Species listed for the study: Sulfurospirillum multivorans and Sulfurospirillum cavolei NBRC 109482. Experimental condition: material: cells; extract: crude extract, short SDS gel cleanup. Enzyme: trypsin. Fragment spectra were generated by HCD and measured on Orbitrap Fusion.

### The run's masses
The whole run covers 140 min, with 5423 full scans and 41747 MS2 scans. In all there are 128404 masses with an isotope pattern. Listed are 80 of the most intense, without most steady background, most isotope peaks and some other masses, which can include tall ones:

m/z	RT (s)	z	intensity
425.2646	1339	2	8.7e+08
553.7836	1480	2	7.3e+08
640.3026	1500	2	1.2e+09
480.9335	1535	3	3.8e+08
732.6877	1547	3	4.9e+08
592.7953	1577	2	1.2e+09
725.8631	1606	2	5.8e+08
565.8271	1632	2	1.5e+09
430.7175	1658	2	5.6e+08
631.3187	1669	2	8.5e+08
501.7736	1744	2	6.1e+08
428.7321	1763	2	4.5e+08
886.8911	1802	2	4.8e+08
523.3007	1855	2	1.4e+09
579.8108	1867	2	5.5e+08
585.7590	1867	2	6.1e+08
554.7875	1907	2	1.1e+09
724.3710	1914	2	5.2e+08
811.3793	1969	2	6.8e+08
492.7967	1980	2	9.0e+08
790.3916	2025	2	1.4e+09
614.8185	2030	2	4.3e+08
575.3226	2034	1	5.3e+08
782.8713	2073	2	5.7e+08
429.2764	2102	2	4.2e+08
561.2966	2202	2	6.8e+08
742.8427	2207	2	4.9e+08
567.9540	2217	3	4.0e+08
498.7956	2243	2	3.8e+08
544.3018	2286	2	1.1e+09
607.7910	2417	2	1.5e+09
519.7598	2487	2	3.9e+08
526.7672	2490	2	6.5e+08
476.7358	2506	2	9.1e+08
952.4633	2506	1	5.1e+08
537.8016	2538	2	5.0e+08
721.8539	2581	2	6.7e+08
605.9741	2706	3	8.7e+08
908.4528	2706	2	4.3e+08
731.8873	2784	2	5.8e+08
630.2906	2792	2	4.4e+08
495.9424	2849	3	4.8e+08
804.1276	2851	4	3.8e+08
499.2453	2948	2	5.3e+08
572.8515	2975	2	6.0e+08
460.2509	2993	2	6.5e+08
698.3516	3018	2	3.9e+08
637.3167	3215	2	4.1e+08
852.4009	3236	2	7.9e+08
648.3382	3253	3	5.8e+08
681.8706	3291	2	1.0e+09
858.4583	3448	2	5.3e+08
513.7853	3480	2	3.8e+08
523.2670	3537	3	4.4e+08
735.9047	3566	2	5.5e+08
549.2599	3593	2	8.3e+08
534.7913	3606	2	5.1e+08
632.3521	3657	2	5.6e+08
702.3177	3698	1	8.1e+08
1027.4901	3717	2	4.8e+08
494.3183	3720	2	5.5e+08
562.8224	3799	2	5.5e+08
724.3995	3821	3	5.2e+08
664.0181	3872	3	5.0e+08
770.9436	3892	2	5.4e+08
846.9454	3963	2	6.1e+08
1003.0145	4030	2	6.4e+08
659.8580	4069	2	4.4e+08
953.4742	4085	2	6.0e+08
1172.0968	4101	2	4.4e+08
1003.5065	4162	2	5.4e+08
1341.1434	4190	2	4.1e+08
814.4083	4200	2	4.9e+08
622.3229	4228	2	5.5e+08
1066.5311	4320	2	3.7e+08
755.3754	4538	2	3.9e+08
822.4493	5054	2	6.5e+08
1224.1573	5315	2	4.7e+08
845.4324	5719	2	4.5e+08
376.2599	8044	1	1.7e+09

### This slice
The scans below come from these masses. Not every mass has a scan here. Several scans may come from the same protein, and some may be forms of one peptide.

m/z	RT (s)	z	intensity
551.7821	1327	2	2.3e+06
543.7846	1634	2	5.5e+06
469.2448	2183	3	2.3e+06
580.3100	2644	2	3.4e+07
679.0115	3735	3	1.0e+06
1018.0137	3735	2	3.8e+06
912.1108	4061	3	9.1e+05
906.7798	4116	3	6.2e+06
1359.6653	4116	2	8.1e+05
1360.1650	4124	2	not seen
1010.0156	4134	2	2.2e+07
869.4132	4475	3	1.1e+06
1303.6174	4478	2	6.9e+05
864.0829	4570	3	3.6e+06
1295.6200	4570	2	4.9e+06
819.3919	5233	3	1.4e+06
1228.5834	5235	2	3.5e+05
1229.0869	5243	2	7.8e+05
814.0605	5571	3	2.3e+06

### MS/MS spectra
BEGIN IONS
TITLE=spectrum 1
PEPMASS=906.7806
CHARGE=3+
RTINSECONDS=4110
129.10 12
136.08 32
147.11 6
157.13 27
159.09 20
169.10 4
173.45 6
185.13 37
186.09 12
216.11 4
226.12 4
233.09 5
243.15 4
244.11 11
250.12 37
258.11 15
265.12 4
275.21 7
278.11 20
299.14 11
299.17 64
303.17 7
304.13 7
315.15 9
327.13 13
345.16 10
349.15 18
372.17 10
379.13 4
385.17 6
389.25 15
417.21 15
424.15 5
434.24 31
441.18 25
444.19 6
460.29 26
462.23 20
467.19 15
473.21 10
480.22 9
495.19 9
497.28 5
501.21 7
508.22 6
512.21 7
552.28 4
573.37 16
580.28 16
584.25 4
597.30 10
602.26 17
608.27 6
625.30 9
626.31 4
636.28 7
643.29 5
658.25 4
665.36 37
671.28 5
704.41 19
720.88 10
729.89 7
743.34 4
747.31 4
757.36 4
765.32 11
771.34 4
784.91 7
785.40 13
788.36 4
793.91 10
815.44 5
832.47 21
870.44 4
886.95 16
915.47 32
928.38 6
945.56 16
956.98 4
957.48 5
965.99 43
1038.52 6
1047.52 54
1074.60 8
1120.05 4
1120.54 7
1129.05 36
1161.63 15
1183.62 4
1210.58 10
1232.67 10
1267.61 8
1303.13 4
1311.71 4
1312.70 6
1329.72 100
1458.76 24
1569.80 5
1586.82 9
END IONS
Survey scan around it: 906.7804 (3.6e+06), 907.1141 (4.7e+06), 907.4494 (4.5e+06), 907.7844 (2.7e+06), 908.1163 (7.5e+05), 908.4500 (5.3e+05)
Assignments:
ion	m/z
y1 +K	147.11
y2 +K	275.21
y3 +N	389.25
y4 +A	460.29
y5 +L	573.37
y6 +M	704.41
y7 +Q	832.47
y8 +I	945.56
y9 +E	1074.60
y10 +S	1161.63
y11 +A	1232.67
y12 +P	1329.72
y12++	665.36
y13 +E	1458.76
y13++	729.89
y14 +Q	1586.82
y14++	793.91
y15++ +W	886.95
y16++ +G	915.47
y17++ +T	965.99
y18++ +Y	1047.52
y19++ +Y	1129.05
y20++ +Y	1210.58
y21++ +N	1267.61
y22++ +A	1303.13
b2 +LA	185.13
b3 +N	299.17
b4 +Y	462.23
b5 +Y	625.30
b6 +Y	788.36
y1-H2O	129.10
y7-NH3	815.44
y12-H2O	1311.71
y12-NH3	1312.70
y13-H2O++	720.88
y14-NH3	1569.80
y14-H2O++	784.91
y14-NH3++	785.40
y17-H2O++	956.98
y17-NH3++	957.48
y18-H2O++	1038.52
y19-H2O++	1120.05
y19-NH3++	1120.54
b5-NH3	608.27
b6-NH3	771.34
a2	157.13
a4	434.24
a5	597.30
internal PA	169.10
internal AN	186.09
internal GW-CO	216.11
internal NK	243.15
internal GW	244.11
internal NY-CO	250.12
internal QE	258.11
internal YT	265.12
internal NY	278.11
internal YY-CO	299.14
internal WQ	315.15
internal YY	327.13
internal TGW	345.16
internal ANY	349.15
internal GWQ	372.17
internal EPAS	385.17
internal NYY	441.18
internal WQE	444.19
internal TGWQ	473.21
internal GWQE	501.21
internal YTGW	508.22
internal ANYY	512.21
internal PASEIQ	626.31
imm(Y)	136.08
imm(W)	159.09
Proposed peptide: LANYYYTGWQEPASEIQMLANKK
Estimated confidence: 99%
Source protein: Periplasmic monocarboxylate binding protein of TRAP transport system (SMUL_1915, A0AA86E018)

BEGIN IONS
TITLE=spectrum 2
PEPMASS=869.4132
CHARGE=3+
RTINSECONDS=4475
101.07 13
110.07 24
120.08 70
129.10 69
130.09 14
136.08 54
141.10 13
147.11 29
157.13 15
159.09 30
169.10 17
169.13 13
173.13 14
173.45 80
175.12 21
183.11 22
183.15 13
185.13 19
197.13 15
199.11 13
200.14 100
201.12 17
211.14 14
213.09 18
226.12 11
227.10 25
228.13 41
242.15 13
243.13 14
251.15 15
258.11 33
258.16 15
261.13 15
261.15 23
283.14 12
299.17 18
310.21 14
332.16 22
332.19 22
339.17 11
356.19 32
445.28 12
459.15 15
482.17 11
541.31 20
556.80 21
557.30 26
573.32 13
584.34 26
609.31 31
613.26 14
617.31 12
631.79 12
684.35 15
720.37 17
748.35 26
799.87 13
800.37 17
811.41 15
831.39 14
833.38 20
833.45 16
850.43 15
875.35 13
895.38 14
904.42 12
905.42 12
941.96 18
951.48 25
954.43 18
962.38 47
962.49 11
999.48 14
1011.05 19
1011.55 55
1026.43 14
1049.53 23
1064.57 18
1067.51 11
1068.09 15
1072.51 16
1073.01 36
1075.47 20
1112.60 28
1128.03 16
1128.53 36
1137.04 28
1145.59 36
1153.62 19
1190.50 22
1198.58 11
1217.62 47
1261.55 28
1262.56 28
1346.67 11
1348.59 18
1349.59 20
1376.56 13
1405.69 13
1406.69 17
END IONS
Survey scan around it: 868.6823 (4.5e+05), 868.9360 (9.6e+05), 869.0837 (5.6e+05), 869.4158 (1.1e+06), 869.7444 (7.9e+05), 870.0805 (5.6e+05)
Compared with scan 1, the neutral mass is about 112.10 Da lighter. Recurring here: scan 1's b2, b3 and y1. Shifted by that mass: that scan's y7 to 720.37 (y6 here), y8 to 833.45 (y7 here), y9 to 962.49 (y8 here), y10 to 1049.53 (y9 here), y12 to 1217.62 (y11 here).
Assignments:
ion	m/z
y1 +K	147.11
y2 +N	261.15
y3 +A	332.19
y4 +L	445.28
y6 +QM[+15.9949]	720.37
y7 +I	833.45
y8 +E	962.49
y9 +S	1049.53
y11 +PA	1217.62
y11++	609.31
y12 +E	1346.67
b2 +LA	185.13
b3 +N	299.17
y1-H2O	129.10
y1-NH3	130.09
y11-CH4SO	1153.62
a2	157.13
imm(Q)	101.07
imm(Y)	136.08
imm(W)	159.09
Proposed peptide: LANYYYTGWQEPASEIQM[+15.9949]LANK
Estimated confidence: 99%
Source protein: Periplasmic monocarboxylate binding protein of TRAP transport system (SMUL_1915, A0AA86E018)

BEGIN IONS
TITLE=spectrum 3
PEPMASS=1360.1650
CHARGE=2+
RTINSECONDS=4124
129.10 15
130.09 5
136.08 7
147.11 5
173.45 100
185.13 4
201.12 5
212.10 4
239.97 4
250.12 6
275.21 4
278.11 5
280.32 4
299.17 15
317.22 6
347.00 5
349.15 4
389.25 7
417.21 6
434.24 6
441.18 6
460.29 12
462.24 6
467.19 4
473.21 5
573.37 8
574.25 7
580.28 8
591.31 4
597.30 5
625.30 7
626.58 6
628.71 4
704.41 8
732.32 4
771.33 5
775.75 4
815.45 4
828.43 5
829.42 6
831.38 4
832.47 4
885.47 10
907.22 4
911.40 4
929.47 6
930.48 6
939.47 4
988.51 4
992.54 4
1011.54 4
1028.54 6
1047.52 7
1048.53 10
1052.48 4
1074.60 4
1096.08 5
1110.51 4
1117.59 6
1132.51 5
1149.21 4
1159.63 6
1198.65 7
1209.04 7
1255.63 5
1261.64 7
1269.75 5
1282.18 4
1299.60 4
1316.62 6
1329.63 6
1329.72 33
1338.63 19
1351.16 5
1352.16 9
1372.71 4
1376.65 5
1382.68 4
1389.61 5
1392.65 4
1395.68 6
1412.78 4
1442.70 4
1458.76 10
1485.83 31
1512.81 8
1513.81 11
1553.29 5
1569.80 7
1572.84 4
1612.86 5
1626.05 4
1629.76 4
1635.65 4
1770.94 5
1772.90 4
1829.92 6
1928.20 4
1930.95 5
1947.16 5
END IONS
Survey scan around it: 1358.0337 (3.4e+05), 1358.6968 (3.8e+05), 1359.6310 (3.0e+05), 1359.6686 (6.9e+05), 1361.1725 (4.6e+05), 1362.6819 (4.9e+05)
Assignments:
ion	m/z
y1 +K	147.11
y2 +K	275.21
y3 +N	389.25
y4 +A	460.29
y5 +L	573.37
y6 +M	704.41
y7 +Q	832.47
y9 +EI	1074.60
y12 +PAS	1329.72
y13 +E	1458.76
y15 +WQ	1772.90
y16 +G	1829.92
y18++ +YT	1047.52
b2 +LA	185.13
b3 +N	299.17
b4 +Y	462.24
b5 +Y	625.30
b9	1132.51
b11 +QE	1389.61
y1-H2O	129.10
y1-NH3	130.09
y7-NH3	815.45
y14-NH3	1569.80
b6-NH3	771.33
a4	434.24
a5	597.30
precursor-NH3++	1351.16
internal ANY	349.15
internal NYY	441.18
internal TGWQ	473.21
imm(Y)	136.08
Proposed peptide: LANYYYTGWQEPASEIQMLANKK via the M+1 peak
Estimated confidence: 99%
Source protein: Periplasmic monocarboxylate binding protein of TRAP transport system (SMUL_1915, A0AA86E018)

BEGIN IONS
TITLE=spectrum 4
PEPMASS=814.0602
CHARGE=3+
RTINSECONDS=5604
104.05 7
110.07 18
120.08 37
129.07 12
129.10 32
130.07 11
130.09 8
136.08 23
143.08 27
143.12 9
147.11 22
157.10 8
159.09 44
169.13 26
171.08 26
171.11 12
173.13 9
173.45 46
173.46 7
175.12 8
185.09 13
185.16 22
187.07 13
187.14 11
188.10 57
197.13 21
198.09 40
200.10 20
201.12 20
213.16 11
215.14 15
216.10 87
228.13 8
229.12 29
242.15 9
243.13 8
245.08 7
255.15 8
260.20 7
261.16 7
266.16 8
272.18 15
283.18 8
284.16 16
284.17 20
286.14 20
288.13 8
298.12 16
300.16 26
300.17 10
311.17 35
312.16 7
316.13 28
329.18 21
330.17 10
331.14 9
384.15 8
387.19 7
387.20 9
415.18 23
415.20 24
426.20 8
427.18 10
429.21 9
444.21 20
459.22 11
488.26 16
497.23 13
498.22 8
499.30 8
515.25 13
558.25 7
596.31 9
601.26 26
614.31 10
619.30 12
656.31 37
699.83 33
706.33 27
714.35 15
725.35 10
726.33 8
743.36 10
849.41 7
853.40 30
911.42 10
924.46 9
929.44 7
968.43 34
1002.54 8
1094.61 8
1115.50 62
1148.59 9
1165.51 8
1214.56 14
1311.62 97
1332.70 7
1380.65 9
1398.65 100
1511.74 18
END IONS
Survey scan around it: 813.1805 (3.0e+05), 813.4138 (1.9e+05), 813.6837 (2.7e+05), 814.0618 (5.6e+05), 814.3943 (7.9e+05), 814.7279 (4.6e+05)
Assignments:
ion	m/z
y1 +K	147.11
y2 +H	284.17
y4 +GF	488.26
y5 +M	619.30
y6 +S	706.33
y7 +F	853.40
y8 +D	968.43
y9 +F	1115.50
y9++	558.25
y10 +V	1214.56
y11 +P	1311.62
y11++	656.31
y12 +S	1398.65
y12++	699.83
y13 +I	1511.74
y14++ +W	849.41
b2 +NT	216.10
b3 +I	329.18
b4 +D	444.21
b5 +A	515.25
b6 +V	614.31
b7 +E	743.36
b8 +W	929.44
y1-H2O	129.10
y1-NH3	130.09
y2-H2O	266.16
y12-H2O	1380.65
b2-H2O	198.09
b3-H2O	311.17
b3-NH3	312.16
b4-H2O	426.20
b4-NH3	427.18
b5-H2O	497.23
b5-NH3	498.22
b6-H2O	596.31
b7-H2O	725.35
b7-NH3	726.33
b8-H2O	911.42
a2	188.10
internal AV-CO	143.12
internal SP-CO	157.10
internal PV-CO	169.13
internal AV	171.11
internal IS-CO	173.13
internal SP	185.09
internal DA	187.07
internal TI-CO	187.14
internal PV	197.13
internal IS	201.12
internal TI	215.14
internal ID	229.12
internal WI-CO	272.18
internal SPV	284.16
internal DAV	286.14
internal EW-CO	288.13
internal EW-H2O	298.12
internal IDA	300.16
internal WI	300.17
internal EW	316.13
internal TID	330.17
internal WIS	387.20
internal DAVE	415.18
internal VEW	415.20
internal EWI	429.21
internal PVFD	459.22
imm(M)	104.05
imm(H)	110.07
imm(F)	120.08
imm(W)	159.09
Proposed peptide: NTIDAVEWISPVFDFSMGFHK
Estimated confidence: 98%
Source protein: Periplasmic monocarboxylate binding protein of TRAP transport system (SMUL_1915, A0AA86E018)

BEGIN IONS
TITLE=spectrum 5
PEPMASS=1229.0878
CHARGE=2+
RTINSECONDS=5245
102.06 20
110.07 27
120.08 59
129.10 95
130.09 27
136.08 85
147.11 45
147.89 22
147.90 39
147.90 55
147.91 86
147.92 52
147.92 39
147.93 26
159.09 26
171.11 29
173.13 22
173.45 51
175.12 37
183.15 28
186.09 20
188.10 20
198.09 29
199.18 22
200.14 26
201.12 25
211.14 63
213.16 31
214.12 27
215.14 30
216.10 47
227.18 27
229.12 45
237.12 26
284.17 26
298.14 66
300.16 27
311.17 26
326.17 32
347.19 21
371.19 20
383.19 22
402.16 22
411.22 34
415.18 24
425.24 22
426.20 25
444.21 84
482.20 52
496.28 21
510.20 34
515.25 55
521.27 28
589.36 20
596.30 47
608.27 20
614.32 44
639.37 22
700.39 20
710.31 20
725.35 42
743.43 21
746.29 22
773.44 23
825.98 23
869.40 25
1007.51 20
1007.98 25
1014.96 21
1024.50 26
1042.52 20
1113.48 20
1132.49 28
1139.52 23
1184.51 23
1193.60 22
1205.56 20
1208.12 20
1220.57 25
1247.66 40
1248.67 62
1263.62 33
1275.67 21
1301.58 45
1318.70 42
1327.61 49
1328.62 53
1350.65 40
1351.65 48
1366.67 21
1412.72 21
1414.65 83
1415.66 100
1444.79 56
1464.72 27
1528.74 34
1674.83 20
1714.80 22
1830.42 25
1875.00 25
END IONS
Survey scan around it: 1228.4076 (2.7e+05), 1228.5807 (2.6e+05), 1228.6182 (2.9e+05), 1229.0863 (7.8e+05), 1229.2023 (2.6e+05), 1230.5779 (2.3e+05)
Assignments:
ion	m/z
y1 +K	147.11
y2 +H	284.17
y7	869.40
y11	1327.61
y12 +S	1414.65
b2 +NT	216.10
b4 +ID	444.21
b5 +A	515.25
b6 +V	614.32
b9 +EWI	1042.52
y1-H2O	129.10
y1-NH3	130.09
y9-H2O	1113.48
y11-CH4SO	1263.62
y12-CH4SO	1350.65
b2-H2O	198.09
b3-H2O	311.17
b4-H2O	426.20
b6-H2O	596.30
b7-H2O	725.35
b9-H2O	1024.50
a2	188.10
internal IDA	300.16
internal DAVE	415.18
imm(E)	102.06
imm(H)	110.07
imm(F)	120.08
imm(W)	159.09
y11 M+1	1328.62
y12-CH4SO M+1	1351.65
y12 M+1	1415.66
Proposed peptide: NTIDAVEWISPVFDFSM[+15.9949]GFHK via the M+1 peak
Estimated confidence: 90%
Source protein: Periplasmic monocarboxylate binding protein of TRAP transport system (SMUL_1915, A0AA86E018)

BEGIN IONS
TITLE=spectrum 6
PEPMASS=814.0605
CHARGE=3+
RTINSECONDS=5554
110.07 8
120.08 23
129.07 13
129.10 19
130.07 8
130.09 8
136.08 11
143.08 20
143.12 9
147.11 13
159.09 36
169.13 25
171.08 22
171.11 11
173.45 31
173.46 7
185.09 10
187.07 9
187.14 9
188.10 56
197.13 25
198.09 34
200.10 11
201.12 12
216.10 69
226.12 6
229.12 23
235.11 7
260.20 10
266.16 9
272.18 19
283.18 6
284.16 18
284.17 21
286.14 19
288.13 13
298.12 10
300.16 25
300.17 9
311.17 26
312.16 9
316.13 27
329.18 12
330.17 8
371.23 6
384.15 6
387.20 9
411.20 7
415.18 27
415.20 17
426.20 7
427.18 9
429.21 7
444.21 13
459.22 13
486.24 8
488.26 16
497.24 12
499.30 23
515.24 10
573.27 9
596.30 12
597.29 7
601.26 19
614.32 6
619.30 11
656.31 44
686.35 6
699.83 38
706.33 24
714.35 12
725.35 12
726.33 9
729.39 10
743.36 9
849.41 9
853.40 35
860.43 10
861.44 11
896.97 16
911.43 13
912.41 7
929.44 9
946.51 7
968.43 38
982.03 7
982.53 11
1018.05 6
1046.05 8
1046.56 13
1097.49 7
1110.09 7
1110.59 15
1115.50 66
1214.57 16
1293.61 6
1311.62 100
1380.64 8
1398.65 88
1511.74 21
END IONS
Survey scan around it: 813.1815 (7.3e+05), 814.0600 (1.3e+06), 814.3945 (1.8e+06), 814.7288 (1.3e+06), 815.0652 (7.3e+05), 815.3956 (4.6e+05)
Same precursor as scan 4. The peaks in common include scan 4's y9, y10, y11, y11++, y12, y12++, y13 and y14++.
Assignments:
ion	m/z
y1 +K	147.11
y2 +H	284.17
y4 +GF	488.26
y5 +M	619.30
y6 +S	706.33
y7 +F	853.40
y8 +D	968.43
y9 +F	1115.50
y10 +V	1214.57
y11 +P	1311.62
y11++	656.31
y12 +S	1398.65
y12++	699.83
y13 +I	1511.74
y14++ +W	849.41
b2 +NT	216.10
b3 +I	329.18
b4 +D	444.21
b5 +A	515.24
b6 +V	614.32
b7 +E	743.36
b8 +W	929.44
y1-H2O	129.10
y1-NH3	130.09
y2-H2O	266.16
y9-H2O	1097.49
y11-H2O	1293.61
y12-H2O	1380.64
b2-H2O	198.09
b3-H2O	311.17
b3-NH3	312.16
b4-H2O	426.20
b4-NH3	427.18
b5-H2O	497.24
b6-H2O	596.30
b6-NH3	597.29
b7-H2O	725.35
b7-NH3	726.33
b8-H2O	911.43
b8-NH3	912.41
a2	188.10
internal AV-CO	143.12
internal PV-CO	169.13
internal AV	171.11
internal SP	185.09
internal DA	187.07
internal PV	197.13
internal IS	201.12
internal ID	229.12
internal FS	235.11
internal WI-CO	272.18
internal SPV	284.16
internal DAV	286.14
internal EW-CO	288.13
internal EW-H2O	298.12
internal IDA	300.16
internal WI	300.17
internal EW	316.13
internal TID	330.17
internal WIS	387.20
internal EWI-H2O	411.20
internal DAVE	415.18
internal VEW	415.20
internal EWI	429.21
internal PVFD	459.22
internal AVEW	486.24
imm(H)	110.07
imm(F)	120.08
imm(W)	159.09
Proposed peptide: NTIDAVEWISPVFDFSMGFHK
Estimated confidence: 98%
Source protein: Periplasmic monocarboxylate binding protein of TRAP transport system (SMUL_1915, A0AA86E018)

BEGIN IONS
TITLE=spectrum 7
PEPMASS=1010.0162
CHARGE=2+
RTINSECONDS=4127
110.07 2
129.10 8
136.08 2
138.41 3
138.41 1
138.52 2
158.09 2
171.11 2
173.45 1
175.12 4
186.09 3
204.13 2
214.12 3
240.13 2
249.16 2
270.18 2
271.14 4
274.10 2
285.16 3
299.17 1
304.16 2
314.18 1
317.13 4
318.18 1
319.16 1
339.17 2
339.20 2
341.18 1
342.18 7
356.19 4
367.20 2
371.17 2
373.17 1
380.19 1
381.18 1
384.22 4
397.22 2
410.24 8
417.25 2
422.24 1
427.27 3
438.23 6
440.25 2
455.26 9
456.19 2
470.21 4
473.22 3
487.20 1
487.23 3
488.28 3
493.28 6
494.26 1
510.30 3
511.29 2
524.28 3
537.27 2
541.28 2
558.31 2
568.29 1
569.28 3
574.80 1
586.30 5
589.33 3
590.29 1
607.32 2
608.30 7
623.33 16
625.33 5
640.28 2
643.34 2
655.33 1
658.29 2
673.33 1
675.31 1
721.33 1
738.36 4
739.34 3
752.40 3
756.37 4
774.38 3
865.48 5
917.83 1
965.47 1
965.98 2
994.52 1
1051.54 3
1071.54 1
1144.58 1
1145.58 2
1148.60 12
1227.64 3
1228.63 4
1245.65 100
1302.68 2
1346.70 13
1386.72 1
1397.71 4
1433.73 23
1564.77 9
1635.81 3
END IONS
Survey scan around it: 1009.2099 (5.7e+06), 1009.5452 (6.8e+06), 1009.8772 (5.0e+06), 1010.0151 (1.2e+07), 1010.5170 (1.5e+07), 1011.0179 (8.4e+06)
Assignments:
ion	m/z
y1 +R	175.12
y2 +E	304.16
y3 +L	417.25
y4 +A	488.28
y5 +T	589.33
y6 +Y	752.40
y7 +L	865.48
y8 +E	994.52
y9 +G	1051.54
y10 +P	1148.60
y10++	574.80
y11 +P	1245.65
y11++	623.33
y12 +T	1346.70
y13 +S	1433.73
y14 +M	1564.77
y15 +A	1635.81
b2 +LG	171.11
b3 +V	270.18
b4 +N	384.22
b5 +A	455.26
b6 +M	586.30
b7 +S	673.33
b8 +T	774.38
y1-NH3	158.09
y11-H2O	1227.64
y11-NH3	1228.63
b4-NH3	367.20
b5-NH3	438.23
b6-H2O	568.29
b6-NH3	569.28
b7-H2O	655.33
b8-H2O	756.37
a5	427.27
a6	558.31
internal NA	186.09
internal VN	214.12
internal GVN	271.14
internal VNA	285.16
internal NAM	317.13
internal GVNA	342.18
internal PPGE	381.18
internal PPGEL	494.26
imm(Y)	136.08
Proposed peptide: LGVNAMSTPPGELYTALER
Estimated confidence: 99%
Source protein: Periplasmic monocarboxylate binding protein of TRAP transport system (SMUL_1915, A0AA86E018)

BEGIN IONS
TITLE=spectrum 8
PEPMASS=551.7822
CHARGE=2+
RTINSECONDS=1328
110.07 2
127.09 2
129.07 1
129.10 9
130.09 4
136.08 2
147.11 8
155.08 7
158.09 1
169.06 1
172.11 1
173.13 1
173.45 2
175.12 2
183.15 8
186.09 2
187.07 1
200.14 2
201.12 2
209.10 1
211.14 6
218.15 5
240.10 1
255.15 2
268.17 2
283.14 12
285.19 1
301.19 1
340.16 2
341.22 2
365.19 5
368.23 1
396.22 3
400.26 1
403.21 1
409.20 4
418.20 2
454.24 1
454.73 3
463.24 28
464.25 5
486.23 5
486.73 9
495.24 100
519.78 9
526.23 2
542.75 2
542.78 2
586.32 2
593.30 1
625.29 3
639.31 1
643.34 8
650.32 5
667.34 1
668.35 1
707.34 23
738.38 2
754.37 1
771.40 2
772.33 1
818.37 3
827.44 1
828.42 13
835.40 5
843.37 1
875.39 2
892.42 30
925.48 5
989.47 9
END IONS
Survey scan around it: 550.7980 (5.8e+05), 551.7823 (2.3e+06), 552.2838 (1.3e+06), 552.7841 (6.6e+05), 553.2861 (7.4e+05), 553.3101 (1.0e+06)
Assignments:
ion	m/z
y1 +K	147.11
y2 +A	218.15
y3 +M[+15.9949]	365.19
y4 +V	464.25
y5 +E	593.30
y6 +G	650.32
y7 +G	707.34
y8 +Q	835.40
y8++	418.20
y9 +G	892.42
y10 +P	989.47
y10++	495.24
b2 +IP	211.14
b3 +G	268.17
b4 +Q	396.22
b7 +GGE	639.31
b8 +V	738.38
y1-H2O	129.10
y1-NH3	130.09
y2-H2O	200.14
y2-NH3	201.12
y3-CH4SO	301.19
y4-CH4SO	400.26
y6-CH4SO	586.32
y7-CH4SO	643.34
y8-CH4SO	771.40
y8-NH3	818.37
y8-H2O++	409.20
y9-CH4SO	828.42
y9-NH3	875.39
y10-CH4SO	925.48
y10-CH4SO++	463.24
y10-H2O++	486.23
y10-NH3++	486.73
a2	183.15
a4	368.23
precursor-CH4SO++	519.78
precursor-H2O++	542.78
internal PG-CO	127.09
internal PG	155.08
internal GQ-CO	158.09
internal GE-H2O	169.06
internal GQ	186.09
internal GE	187.07
internal PGQ	283.14
internal PGQG	340.16
internal PGQGGE	526.23
Proposed peptide: IPGQGGEVM[+15.9949]AK
Estimated confidence: 99%
Source protein: Periplasmic monocarboxylate binding protein of TRAP transport system (SMUL_1915, A0AA86E018)

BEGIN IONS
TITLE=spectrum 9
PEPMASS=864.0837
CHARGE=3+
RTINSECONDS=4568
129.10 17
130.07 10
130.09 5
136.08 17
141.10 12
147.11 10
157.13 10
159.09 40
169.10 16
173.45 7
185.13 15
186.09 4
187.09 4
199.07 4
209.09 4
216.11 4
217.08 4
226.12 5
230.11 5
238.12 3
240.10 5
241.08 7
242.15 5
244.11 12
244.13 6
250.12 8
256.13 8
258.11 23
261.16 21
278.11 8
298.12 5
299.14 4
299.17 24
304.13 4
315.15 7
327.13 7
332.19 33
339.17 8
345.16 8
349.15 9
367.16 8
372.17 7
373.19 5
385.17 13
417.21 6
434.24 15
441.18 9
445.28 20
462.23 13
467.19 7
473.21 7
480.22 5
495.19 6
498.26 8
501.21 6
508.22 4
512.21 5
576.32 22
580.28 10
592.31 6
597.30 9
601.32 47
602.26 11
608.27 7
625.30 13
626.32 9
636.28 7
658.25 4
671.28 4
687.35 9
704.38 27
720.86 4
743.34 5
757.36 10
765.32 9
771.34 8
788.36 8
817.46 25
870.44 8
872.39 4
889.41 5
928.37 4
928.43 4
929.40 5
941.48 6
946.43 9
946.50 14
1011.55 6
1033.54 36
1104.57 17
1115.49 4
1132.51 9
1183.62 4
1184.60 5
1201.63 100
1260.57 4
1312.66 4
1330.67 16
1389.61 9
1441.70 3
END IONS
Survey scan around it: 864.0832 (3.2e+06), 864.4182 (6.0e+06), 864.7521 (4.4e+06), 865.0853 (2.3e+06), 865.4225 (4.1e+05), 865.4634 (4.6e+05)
Compared with scan 2, the neutral mass is about 15.99 Da lighter. The peaks in common include scan 2's b2, b3, y1, y2, y3 and y4. Moved by the same mass: scan 2's y6 to 704.38, y7 to 817.46, y8 to 946.50, y9 to 1033.54, y11 to 1201.63.
Assignments:
ion	m/z
y1 +K	147.11
y2 +N	261.16
y3 +A	332.19
y4 +L	445.28
y5 +M	576.32
y6 +Q	704.38
y7 +I	817.46
y8 +E	946.50
y9 +S	1033.54
y10 +A	1104.57
y11 +P	1201.63
y11++	601.32
y12 +E	1330.67
b2 +LA	185.13
b3 +N	299.17
b4 +Y	462.23
b5 +Y	625.30
b6 +Y	788.36
b7 +T	889.41
b8 +G	946.43
b9 +W	1132.51
b10 +Q	1260.57
b11 +E	1389.61
y1-H2O	129.10
y1-NH3	130.09
y2-NH3	244.13
y6-NH3	687.35
y11-H2O	1183.62
y11-NH3	1184.60
y11-H2O++	592.31
y12-H2O	1312.66
y13-NH3	1441.70
y13-H2O++	720.86
b5-NH3	608.27
b6-NH3	771.34
b7-NH3	872.39
b8-NH3	929.40
b9-NH3	1115.49
a2	157.13
a4	434.24
a5	597.30
internal PA-CO	141.10
internal PA	169.10
internal AN	186.09
internal SE-H2O	199.07
internal GW-CO	216.11
internal SE	217.08
internal QE-CO	230.11
internal PAS-H2O	238.12
internal QE-H2O	240.10
internal IQ	242.15
internal GW	244.11
internal NY-CO	250.12
internal PAS	256.13
internal QE	258.11
internal NY	278.11
internal YY-CO	299.14
internal WQ	315.15
internal YY	327.13
internal TGW	345.16
internal ANY	349.15
internal GWQ	372.17
internal IQM	373.19
internal EPAS	385.17
internal NYY	441.18
internal TGWQ	473.21
internal PASEI	498.26
internal GWQE	501.21
internal YTGW	508.22
internal ANYY	512.21
internal PASEIQ	626.32
imm(Y)	136.08
imm(W)	159.09
Proposed peptide: LANYYYTGWQEPASEIQMLANK
Estimated confidence: 99%
Source protein: Periplasmic monocarboxylate binding protein of TRAP transport system (SMUL_1915, A0AA86E018)

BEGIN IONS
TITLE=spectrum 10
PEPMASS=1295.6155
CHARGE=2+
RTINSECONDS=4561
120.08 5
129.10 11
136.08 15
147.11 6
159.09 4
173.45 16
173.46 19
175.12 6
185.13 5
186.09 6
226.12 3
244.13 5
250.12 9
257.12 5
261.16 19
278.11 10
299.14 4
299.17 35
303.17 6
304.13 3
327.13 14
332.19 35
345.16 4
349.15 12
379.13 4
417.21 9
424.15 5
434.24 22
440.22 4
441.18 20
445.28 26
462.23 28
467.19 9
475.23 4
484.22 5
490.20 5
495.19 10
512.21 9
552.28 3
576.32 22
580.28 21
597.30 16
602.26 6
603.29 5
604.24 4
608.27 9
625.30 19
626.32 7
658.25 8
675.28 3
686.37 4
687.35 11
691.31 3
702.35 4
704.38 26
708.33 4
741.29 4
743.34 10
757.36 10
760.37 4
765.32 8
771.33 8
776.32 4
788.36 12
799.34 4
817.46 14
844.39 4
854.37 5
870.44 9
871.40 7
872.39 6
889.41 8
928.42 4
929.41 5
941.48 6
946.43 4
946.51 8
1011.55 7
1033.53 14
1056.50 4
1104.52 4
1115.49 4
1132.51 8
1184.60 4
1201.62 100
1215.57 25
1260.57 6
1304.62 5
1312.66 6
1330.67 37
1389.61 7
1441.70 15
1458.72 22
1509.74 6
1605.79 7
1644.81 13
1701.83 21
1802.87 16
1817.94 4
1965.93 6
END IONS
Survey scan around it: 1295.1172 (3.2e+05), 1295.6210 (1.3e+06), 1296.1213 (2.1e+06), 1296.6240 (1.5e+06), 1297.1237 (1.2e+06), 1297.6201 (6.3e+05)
Same neutral mass as scan 9, in a different charge state and at about the same time. The peaks in common include scan 9's y4, y5, y6, y7, y8, y9, y11 and y12.
Assignments:
ion	m/z
y1 +K	147.11
y2 +N	261.16
y3 +A	332.19
y4 +L	445.28
y5 +M	576.32
y6 +Q	704.38
y7 +I	817.46
y8 +E	946.51
y9 +S	1033.53
y11 +PA	1201.62
y12 +E	1330.67
y13 +Q	1458.72
y14 +W	1644.81
y15 +G	1701.83
y16 +T	1802.87
y17 +Y	1965.93
b2 +LA	185.13
b3 +N	299.17
b4 +Y	462.23
b5 +Y	625.30
b6 +Y	788.36
b7 +T	889.41
b8 +G	946.43
b9 +W	1132.51
b10 +Q	1260.57
b11 +E	1389.61
y1-H2O	129.10
y2-NH3	244.13
y6-NH3	687.35
y11-NH3	1184.60
y12-H2O	1312.66
y13-NH3	1441.70
b5-NH3	608.27
b6-NH3	771.33
b7-H2O	871.40
b7-NH3	872.39
b8-H2O	928.42
b8-NH3	929.41
b9-NH3	1115.49
a4	434.24
a5	597.30
a6	760.37
a9	1104.52
internal AN	186.09
internal NY-CO	250.12
internal NY	278.11
internal YY-CO	299.14
internal YY	327.13
internal TGW	345.16
internal ANY	349.15
internal NYY	441.18
internal YYY	490.20
internal ANYY	512.21
internal NYYY	604.24
internal PASEIQ	626.32
imm(Y)	136.08
imm(W)	159.09
Proposed peptide: LANYYYTGWQEPASEIQMLANK
Estimated confidence: 99%
Source protein: Periplasmic monocarboxylate binding protein of TRAP transport system (SMUL_1915, A0AA86E018)

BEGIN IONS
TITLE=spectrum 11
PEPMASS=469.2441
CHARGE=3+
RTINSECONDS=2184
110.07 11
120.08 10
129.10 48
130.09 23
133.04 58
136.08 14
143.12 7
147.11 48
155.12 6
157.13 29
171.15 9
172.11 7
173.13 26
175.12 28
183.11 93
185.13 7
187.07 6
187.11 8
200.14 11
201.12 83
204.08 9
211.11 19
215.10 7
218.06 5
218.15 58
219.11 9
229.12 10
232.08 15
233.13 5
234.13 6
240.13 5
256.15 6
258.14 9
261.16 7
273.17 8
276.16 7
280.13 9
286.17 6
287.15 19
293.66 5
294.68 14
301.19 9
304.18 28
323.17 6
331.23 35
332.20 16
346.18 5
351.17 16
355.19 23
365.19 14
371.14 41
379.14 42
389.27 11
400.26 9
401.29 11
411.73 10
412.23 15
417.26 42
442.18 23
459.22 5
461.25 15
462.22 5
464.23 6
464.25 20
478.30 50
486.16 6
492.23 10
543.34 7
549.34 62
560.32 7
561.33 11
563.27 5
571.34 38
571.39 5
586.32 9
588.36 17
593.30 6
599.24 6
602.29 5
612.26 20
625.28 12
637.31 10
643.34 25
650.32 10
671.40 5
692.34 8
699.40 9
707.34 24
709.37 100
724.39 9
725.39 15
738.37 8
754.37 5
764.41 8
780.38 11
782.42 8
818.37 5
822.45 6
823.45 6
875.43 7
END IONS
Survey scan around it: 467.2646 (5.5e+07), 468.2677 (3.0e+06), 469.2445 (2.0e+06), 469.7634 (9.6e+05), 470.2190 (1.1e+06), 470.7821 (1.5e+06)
Compared with scan 8, this peptide measures about 303.16 Da heavier. Recurring here: that scan's y1, y2, y3, y4, y5, y6 and y7. Moved by the same mass: scan 8's b3 to 571.34 (b5 here), b4 to 699.40 (b6 here).
Assignments:
ion	m/z
y1 +K	147.11
y2 +A	218.15
y3 +M[+15.9949]	365.19
y4 +V	464.25
y5 +E	593.30
y6 +G	650.32
y7 +G	707.34
b2 +FR	304.18
b3 +I	417.26
b5 +PG	571.34
b5++	286.17
b6 +Q	699.40
y1-H2O	129.10
y1-NH3	130.09
y2-H2O	200.14
y2-NH3	201.12
y3-CH4SO	301.19
y4-CH4SO	400.26
y6-CH4SO	586.32
y7-CH4SO	643.34
y8-NH3	818.37
b2-NH3	287.15
a3	389.27
a5	543.34
a6	671.40
imm(F)	120.08
Proposed peptide: FRIPGQGGEVM[+15.9949]AK
Estimated confidence: 90%
Source protein: Periplasmic monocarboxylate binding protein of TRAP transport system (SMUL_1915, A0AA86E018)

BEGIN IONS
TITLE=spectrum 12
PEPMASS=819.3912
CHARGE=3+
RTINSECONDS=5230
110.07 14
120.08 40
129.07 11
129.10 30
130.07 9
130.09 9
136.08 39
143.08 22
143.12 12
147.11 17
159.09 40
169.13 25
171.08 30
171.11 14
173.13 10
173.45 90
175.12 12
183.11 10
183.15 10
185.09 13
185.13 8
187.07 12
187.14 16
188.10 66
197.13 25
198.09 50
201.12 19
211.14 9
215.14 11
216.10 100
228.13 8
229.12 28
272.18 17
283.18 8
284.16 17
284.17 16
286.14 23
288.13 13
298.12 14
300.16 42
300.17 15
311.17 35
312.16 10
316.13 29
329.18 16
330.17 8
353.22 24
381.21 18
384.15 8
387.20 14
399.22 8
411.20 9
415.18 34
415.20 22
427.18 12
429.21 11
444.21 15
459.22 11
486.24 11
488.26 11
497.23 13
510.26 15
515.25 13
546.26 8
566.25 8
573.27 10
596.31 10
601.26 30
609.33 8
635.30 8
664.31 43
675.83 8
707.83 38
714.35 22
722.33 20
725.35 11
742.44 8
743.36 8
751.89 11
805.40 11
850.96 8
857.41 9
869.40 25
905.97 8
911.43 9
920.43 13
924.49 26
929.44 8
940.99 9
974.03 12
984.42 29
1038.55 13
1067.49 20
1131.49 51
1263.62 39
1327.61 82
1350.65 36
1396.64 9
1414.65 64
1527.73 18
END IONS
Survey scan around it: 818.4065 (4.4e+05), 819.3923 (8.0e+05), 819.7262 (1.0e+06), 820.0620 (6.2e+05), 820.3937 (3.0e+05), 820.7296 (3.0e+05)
Relative to scan 6, this peptide measures about 15.99 Da heavier. The peaks in common include that scan's b3, b4, b5, b7, b8, y1, y2 and y4. Shifted by that mass: scan 6's y5 to 635.30, y6 to 722.33, y7 to 869.40, y8 to 984.42, y9 to 1131.49.
Assignments:
ion	m/z
y1 +K	147.11
y2 +H	284.17
y4 +GF	488.26
y5 +M[+15.9949]	635.30
y6 +S	722.33
y7 +F	869.40
y8 +D	984.42
y9 +F	1131.49
y9++	566.25
y11 +PV	1327.61
y11++	664.31
y12 +S	1414.65
y12++	707.83
y13 +I	1527.73
y14++ +W	857.41
b2 +NT	216.10
b3 +I	329.18
b4 +D	444.21
b5 +A	515.25
b7 +VE	743.36
b8 +W	929.44
y1-H2O	129.10
y1-NH3	130.09
y7-CH4SO	805.40
y8-CH4SO	920.43
y9-CH4SO	1067.49
y11-CH4SO	1263.62
y12-CH4SO	1350.65
y12-H2O	1396.64
y12-CH4SO++	675.83
b2-H2O	198.09
b3-H2O	311.17
b3-NH3	312.16
b4-NH3	427.18
b5-H2O	497.23
b6-H2O	596.31
b7-H2O	725.35
b8-H2O	911.43
a2	188.10
internal AV-CO	143.12
internal PV-CO	169.13
internal AV	171.11
internal IS-CO	173.13
internal IS-H2O	183.11
internal SP	185.09
internal DA	187.07
internal TI-CO	187.14
internal PV	197.13
internal IS	201.12
internal TI	215.14
internal ID	229.12
internal WI-CO	272.18
internal SPV	284.16
internal DAV	286.14
internal EW-CO	288.13
internal EW-H2O	298.12
internal IDA	300.16
internal WI	300.17
internal EW	316.13
internal TID	330.17
internal WIS	387.20
internal IDAV	399.22
internal EWI-H2O	411.20
internal DAVE	415.18
internal VEW	415.20
internal EWI	429.21
internal PVFD	459.22
internal AVEW	486.24
imm(H)	110.07
imm(F)	120.08
imm(W)	159.09
Proposed peptide: NTIDAVEWISPVFDFSM[+15.9949]GFHK
Estimated confidence: 99%
Source protein: Periplasmic monocarboxylate binding protein of TRAP transport system (SMUL_1915, A0AA86E018)

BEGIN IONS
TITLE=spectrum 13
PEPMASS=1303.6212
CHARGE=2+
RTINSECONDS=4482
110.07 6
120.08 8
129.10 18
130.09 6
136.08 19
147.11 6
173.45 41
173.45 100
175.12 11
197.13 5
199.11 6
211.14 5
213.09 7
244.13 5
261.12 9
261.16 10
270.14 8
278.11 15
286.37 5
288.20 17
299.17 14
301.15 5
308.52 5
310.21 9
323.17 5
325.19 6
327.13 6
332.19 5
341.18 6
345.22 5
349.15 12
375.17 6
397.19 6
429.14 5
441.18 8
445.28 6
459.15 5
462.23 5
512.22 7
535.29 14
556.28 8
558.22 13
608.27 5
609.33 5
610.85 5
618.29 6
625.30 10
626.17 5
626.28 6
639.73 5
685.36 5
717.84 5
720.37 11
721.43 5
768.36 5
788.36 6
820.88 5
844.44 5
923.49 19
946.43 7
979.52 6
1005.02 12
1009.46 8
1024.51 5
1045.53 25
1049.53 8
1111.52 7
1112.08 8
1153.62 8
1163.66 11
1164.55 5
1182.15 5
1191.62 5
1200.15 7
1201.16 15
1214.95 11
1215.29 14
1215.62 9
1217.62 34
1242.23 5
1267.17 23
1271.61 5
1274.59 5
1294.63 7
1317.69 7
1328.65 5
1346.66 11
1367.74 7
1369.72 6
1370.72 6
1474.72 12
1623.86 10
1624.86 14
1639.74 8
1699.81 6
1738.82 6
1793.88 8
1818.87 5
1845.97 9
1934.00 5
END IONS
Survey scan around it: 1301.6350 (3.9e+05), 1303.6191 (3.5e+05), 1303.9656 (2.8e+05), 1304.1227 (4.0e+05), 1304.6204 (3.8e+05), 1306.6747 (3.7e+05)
Same neutral mass as scan 2, in a different charge state and at about the same time. Recurring here: that scan's y1, y2, y3, y4, y6, y9, y11 and y12.
Assignments:
ion	m/z
y1 +K	147.11
y2 +N	261.16
y3 +A	332.19
y4 +L	445.28
y6 +QM[+15.9949]	720.37
y9 +SEI	1049.53
y11 +PA	1217.62
y12 +E	1346.66
y13 +Q	1474.72
y16 +TGW	1818.87
b3 +LAN	299.17
b4 +Y	462.23
b5 +Y	625.30
b6 +Y	788.36
b8 +TG	946.43
y1-H2O	129.10
y1-NH3	130.09
y2-NH3	244.13
y11-CH4SO	1153.62
y12-H2O	1328.65
y15-H2O	1699.81
b5-NH3	608.27
precursor-CH4SO++	1271.61
internal ANY	349.15
internal NYY	441.18
internal ANYY	512.22
imm(Y)	136.08
Proposed peptide: LANYYYTGWQEPASEIQM[+15.9949]LANK
Estimated confidence: 99%
Source protein: Periplasmic monocarboxylate binding protein of TRAP transport system (SMUL_1915, A0AA86E018)

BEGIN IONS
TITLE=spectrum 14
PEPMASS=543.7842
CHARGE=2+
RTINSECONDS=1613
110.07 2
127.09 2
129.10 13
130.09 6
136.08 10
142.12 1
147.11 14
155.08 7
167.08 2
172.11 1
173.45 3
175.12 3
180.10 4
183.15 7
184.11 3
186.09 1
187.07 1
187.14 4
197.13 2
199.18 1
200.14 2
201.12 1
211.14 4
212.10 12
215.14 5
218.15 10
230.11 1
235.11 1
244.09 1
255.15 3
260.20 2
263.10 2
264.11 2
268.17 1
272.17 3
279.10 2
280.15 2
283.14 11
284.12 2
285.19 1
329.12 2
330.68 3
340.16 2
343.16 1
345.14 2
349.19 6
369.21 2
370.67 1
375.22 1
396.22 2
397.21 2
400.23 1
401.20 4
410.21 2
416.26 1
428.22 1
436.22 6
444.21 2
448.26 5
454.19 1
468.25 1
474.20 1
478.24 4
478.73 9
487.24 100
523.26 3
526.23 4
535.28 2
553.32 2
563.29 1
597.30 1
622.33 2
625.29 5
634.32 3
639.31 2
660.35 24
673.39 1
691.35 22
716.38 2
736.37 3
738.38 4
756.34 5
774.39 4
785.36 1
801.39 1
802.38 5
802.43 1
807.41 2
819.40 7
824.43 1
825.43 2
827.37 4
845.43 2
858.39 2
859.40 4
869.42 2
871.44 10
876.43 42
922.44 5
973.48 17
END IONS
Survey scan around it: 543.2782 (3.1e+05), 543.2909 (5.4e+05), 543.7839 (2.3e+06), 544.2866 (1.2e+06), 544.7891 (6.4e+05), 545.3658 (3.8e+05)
Relative to scan 8, the neutral mass is about 16.00 Da lighter. Recurring here: scan 8's b2, b3, b4, b7, b8, y1 and y2. Moved by the same mass: that scan's y3 to 349.19, y4 to 448.26, y6 to 634.32, y7 to 691.35, y8 to 819.40.
Assignments:
ion	m/z
y1 +K	147.11
y2 +A	218.15
y3 +M	349.19
y4 +V	448.26
y6 +GE	634.32
y7 +G	691.35
y8 +Q	819.40
y8++	410.21
y9 +G	876.43
y10 +P	973.48
y10++	487.24
b2 +IP	211.14
b3 +G	268.17
b4 +Q	396.22
b7 +GGE	639.31
b8 +V	738.38
b9 +M	869.42
y1-H2O	129.10
y1-NH3	130.09
y2-H2O	200.14
y2-NH3	201.12
y5-H2O++	280.15
y8-H2O	801.39
y8-NH3	802.38
y8-H2O++	401.20
y9-NH3	859.40
y10-H2O++	478.24
y10-NH3++	478.73
b10-H2O	922.44
a2	183.15
precursor-NH3++	535.28
internal PG-CO	127.09
internal PG	155.08
internal GQ	186.09
internal GE	187.07
internal GGE	244.09
internal PGQ	283.14
internal PGQG	340.16
internal GGEV	343.16
internal PGQGGE	526.23
Proposed peptide: IPGQGGEVMAK
Estimated confidence: 99%
Source protein: Periplasmic monocarboxylate binding protein of TRAP transport system (SMUL_1915, A0AA86E018)

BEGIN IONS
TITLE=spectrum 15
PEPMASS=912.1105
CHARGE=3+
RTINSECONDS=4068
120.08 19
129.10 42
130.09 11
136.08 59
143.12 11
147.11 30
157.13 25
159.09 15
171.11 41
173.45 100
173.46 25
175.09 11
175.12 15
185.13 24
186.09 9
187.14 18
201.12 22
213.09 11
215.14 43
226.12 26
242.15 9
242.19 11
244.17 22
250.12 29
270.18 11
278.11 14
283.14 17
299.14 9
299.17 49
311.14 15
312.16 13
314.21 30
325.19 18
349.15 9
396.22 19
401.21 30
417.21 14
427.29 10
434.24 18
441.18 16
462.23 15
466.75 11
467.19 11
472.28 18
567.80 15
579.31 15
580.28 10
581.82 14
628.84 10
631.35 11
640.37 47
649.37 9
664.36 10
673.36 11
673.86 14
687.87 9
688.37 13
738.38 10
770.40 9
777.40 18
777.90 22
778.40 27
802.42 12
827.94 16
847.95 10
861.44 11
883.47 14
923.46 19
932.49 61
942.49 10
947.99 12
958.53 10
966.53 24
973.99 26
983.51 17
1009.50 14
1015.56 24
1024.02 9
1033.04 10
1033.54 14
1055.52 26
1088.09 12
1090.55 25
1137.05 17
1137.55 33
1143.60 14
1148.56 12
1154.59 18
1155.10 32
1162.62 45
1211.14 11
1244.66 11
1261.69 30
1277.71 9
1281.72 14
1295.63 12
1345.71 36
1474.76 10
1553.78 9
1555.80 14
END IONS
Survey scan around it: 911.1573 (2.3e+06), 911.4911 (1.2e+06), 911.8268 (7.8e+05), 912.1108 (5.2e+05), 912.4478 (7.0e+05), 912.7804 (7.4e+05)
Against scan 1, this peptide measures about 15.99 Da heavier. Shared peaks include scan 1's b2, b3, b4 and y1. Moved by the same mass, divided by the ion's charge: that scan's y12 to 1345.71, y12++ to 673.36, y13 to 1474.76, y16++ to 923.46, y17++ to 973.99.
Assignments:
ion	m/z
y1 +K	147.11
y12	1345.71
y12++	673.36
y13 +E	1474.76
y16++ +GWQ	923.46
y17++ +T	973.99
y18++ +Y	1055.52
y19++ +Y	1137.05
b2 +LA	185.13
b3 +N	299.17
b4 +Y	462.23
y1-H2O	129.10
y1-NH3	130.09
y12-CH4SO	1281.72
y12-H2O++	664.36
a2	157.13
a4	434.24
imm(Y)	136.08
imm(W)	159.09
y12++ M+1	673.86
y19++ M+1	1137.55
Proposed peptide: LANYYYTGWQEPASEIQM[+15.9949]LANKK
Estimated confidence: 90%
Source protein: Periplasmic monocarboxylate binding protein of TRAP transport system (SMUL_1915, A0AA86E018)

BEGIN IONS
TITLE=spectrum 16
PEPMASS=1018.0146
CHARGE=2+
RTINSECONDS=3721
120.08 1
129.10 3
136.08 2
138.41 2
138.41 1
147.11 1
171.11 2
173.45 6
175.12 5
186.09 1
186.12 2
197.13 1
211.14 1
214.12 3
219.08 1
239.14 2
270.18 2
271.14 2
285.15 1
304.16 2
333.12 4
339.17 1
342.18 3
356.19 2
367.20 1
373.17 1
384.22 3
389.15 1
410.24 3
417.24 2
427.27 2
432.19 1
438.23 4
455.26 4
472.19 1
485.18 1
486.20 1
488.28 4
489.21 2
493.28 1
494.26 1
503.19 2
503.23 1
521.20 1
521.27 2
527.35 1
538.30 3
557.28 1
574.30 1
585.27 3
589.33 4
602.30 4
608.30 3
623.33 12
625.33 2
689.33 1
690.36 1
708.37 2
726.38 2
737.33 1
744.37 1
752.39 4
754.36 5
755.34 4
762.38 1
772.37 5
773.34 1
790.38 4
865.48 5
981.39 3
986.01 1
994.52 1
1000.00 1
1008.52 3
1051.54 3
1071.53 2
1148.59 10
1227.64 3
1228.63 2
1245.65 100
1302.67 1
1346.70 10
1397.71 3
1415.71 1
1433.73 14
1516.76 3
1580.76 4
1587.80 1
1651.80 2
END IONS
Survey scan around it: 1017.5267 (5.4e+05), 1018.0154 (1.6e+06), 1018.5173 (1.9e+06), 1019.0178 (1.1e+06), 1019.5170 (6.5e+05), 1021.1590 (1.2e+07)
Relative to scan 7, this peptide measures about 16.00 Da heavier. Shared peaks include scan 7's y7, y8, y9, y10, y11, y11++, y12 and y13. Moved by the same mass: that scan's b6 to 602.30, b7 to 689.33, b8 to 790.38, y14 to 1580.76, y15 to 1651.80.
Assignments:
ion	m/z
y1 +R	175.12
y2 +E	304.16
y3 +L	417.24
y4 +A	488.28
y5 +T	589.33
y6 +Y	752.39
y7 +L	865.48
y8 +E	994.52
y9 +G	1051.54
y10 +P	1148.59
y11 +P	1245.65
y11++	623.33
y12 +T	1346.70
y13 +S	1433.73
y14 +M[+15.9949]	1580.76
y15 +A	1651.80
b2 +LG	171.11
b3 +V	270.18
b4 +N	384.22
b5 +A	455.26
b6 +M[+15.9949]	602.30
b7 +S	689.33
b8 +T	790.38
y11-H2O	1227.64
y11-NH3	1228.63
y13-H2O	1415.71
y13-H2O++	708.37
y14-CH4SO	1516.76
y15-CH4SO	1587.80
b4-NH3	367.20
b5-NH3	438.23
b6-CH4SO	538.30
b6-NH3	585.27
b7-CH4SO	625.33
b8-CH4SO	726.38
b8-H2O	772.37
b8-NH3	773.34
a5	427.27
a6	574.30
a8	762.38
precursor-CH4SO++	986.01
internal NA	186.09
internal VN-CO	186.12
internal VN	214.12
internal AM[+15.9949]	219.08
internal GVN	271.14
internal VNA	285.15
internal NAM[+15.9949]	333.12
internal GVNA	342.18
internal VNAM[+15.9949]	432.19
internal PPGEL	494.26
imm(Y)	136.08
Proposed peptide: LGVNAM[+15.9949]STPPGELYTALER
Estimated confidence: 99%
Source protein: Periplasmic monocarboxylate binding protein of TRAP transport system (SMUL_1915, A0AA86E018)

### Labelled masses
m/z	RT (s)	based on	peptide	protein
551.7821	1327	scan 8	IPGQGGEVM[+15.9949]AK	Periplasmic monocarboxylate binding protein of TRAP transport system (A0AA86E018)
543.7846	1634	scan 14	IPGQGGEVMAK	Periplasmic monocarboxylate binding protein of TRAP transport system (A0AA86E018)
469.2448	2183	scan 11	FRIPGQGGEVM[+15.9949]AK	Periplasmic monocarboxylate binding protein of TRAP transport system (A0AA86E018)
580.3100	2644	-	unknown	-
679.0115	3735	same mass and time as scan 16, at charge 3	LGVNAM[+15.9949]STPPGELYTALER	Periplasmic monocarboxylate binding protein of TRAP transport system (A0AA86E018)
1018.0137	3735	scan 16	LGVNAM[+15.9949]STPPGELYTALER	Periplasmic monocarboxylate binding protein of TRAP transport system (A0AA86E018)
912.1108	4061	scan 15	LANYYYTGWQEPASEIQM[+15.9949]LANKK	Periplasmic monocarboxylate binding protein of TRAP transport system (A0AA86E018)
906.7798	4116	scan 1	LANYYYTGWQEPASEIQMLANKK	Periplasmic monocarboxylate binding protein of TRAP transport system (A0AA86E018)
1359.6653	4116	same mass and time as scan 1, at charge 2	LANYYYTGWQEPASEIQMLANKK	Periplasmic monocarboxylate binding protein of TRAP transport system (A0AA86E018)
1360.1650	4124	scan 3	LANYYYTGWQEPASEIQMLANKK via the M+1 peak	Periplasmic monocarboxylate binding protein of TRAP transport system (A0AA86E018)
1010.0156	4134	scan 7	LGVNAMSTPPGELYTALER	Periplasmic monocarboxylate binding protein of TRAP transport system (A0AA86E018)
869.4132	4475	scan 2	LANYYYTGWQEPASEIQM[+15.9949]LANK	Periplasmic monocarboxylate binding protein of TRAP transport system (A0AA86E018)
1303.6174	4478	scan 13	LANYYYTGWQEPASEIQM[+15.9949]LANK	Periplasmic monocarboxylate binding protein of TRAP transport system (A0AA86E018)
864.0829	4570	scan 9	LANYYYTGWQEPASEIQMLANK	Periplasmic monocarboxylate binding protein of TRAP transport system (A0AA86E018)
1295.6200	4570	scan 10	LANYYYTGWQEPASEIQMLANK	Periplasmic monocarboxylate binding protein of TRAP transport system (A0AA86E018)
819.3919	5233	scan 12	NTIDAVEWISPVFDFSM[+15.9949]GFHK	Periplasmic monocarboxylate binding protein of TRAP transport system (A0AA86E018)
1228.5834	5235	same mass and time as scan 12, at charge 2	NTIDAVEWISPVFDFSM[+15.9949]GFHK	Periplasmic monocarboxylate binding protein of TRAP transport system (A0AA86E018)
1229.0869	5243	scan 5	NTIDAVEWISPVFDFSM[+15.9949]GFHK via the M+1 peak	Periplasmic monocarboxylate binding protein of TRAP transport system (A0AA86E018)
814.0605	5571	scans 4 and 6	NTIDAVEWISPVFDFSMGFHK	Periplasmic monocarboxylate binding protein of TRAP transport system (A0AA86E018)

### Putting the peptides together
- Scans 1, 2, 3, 4, 5, 6, 7, 8, 9, 10, 11, 12, 13, 14, 15 and 16: 6 peptides of Periplasmic monocarboxylate binding protein of TRAP transport system (SMUL_1915, A0AA86E018). These scans cover residues 171-246 of its 354 residues.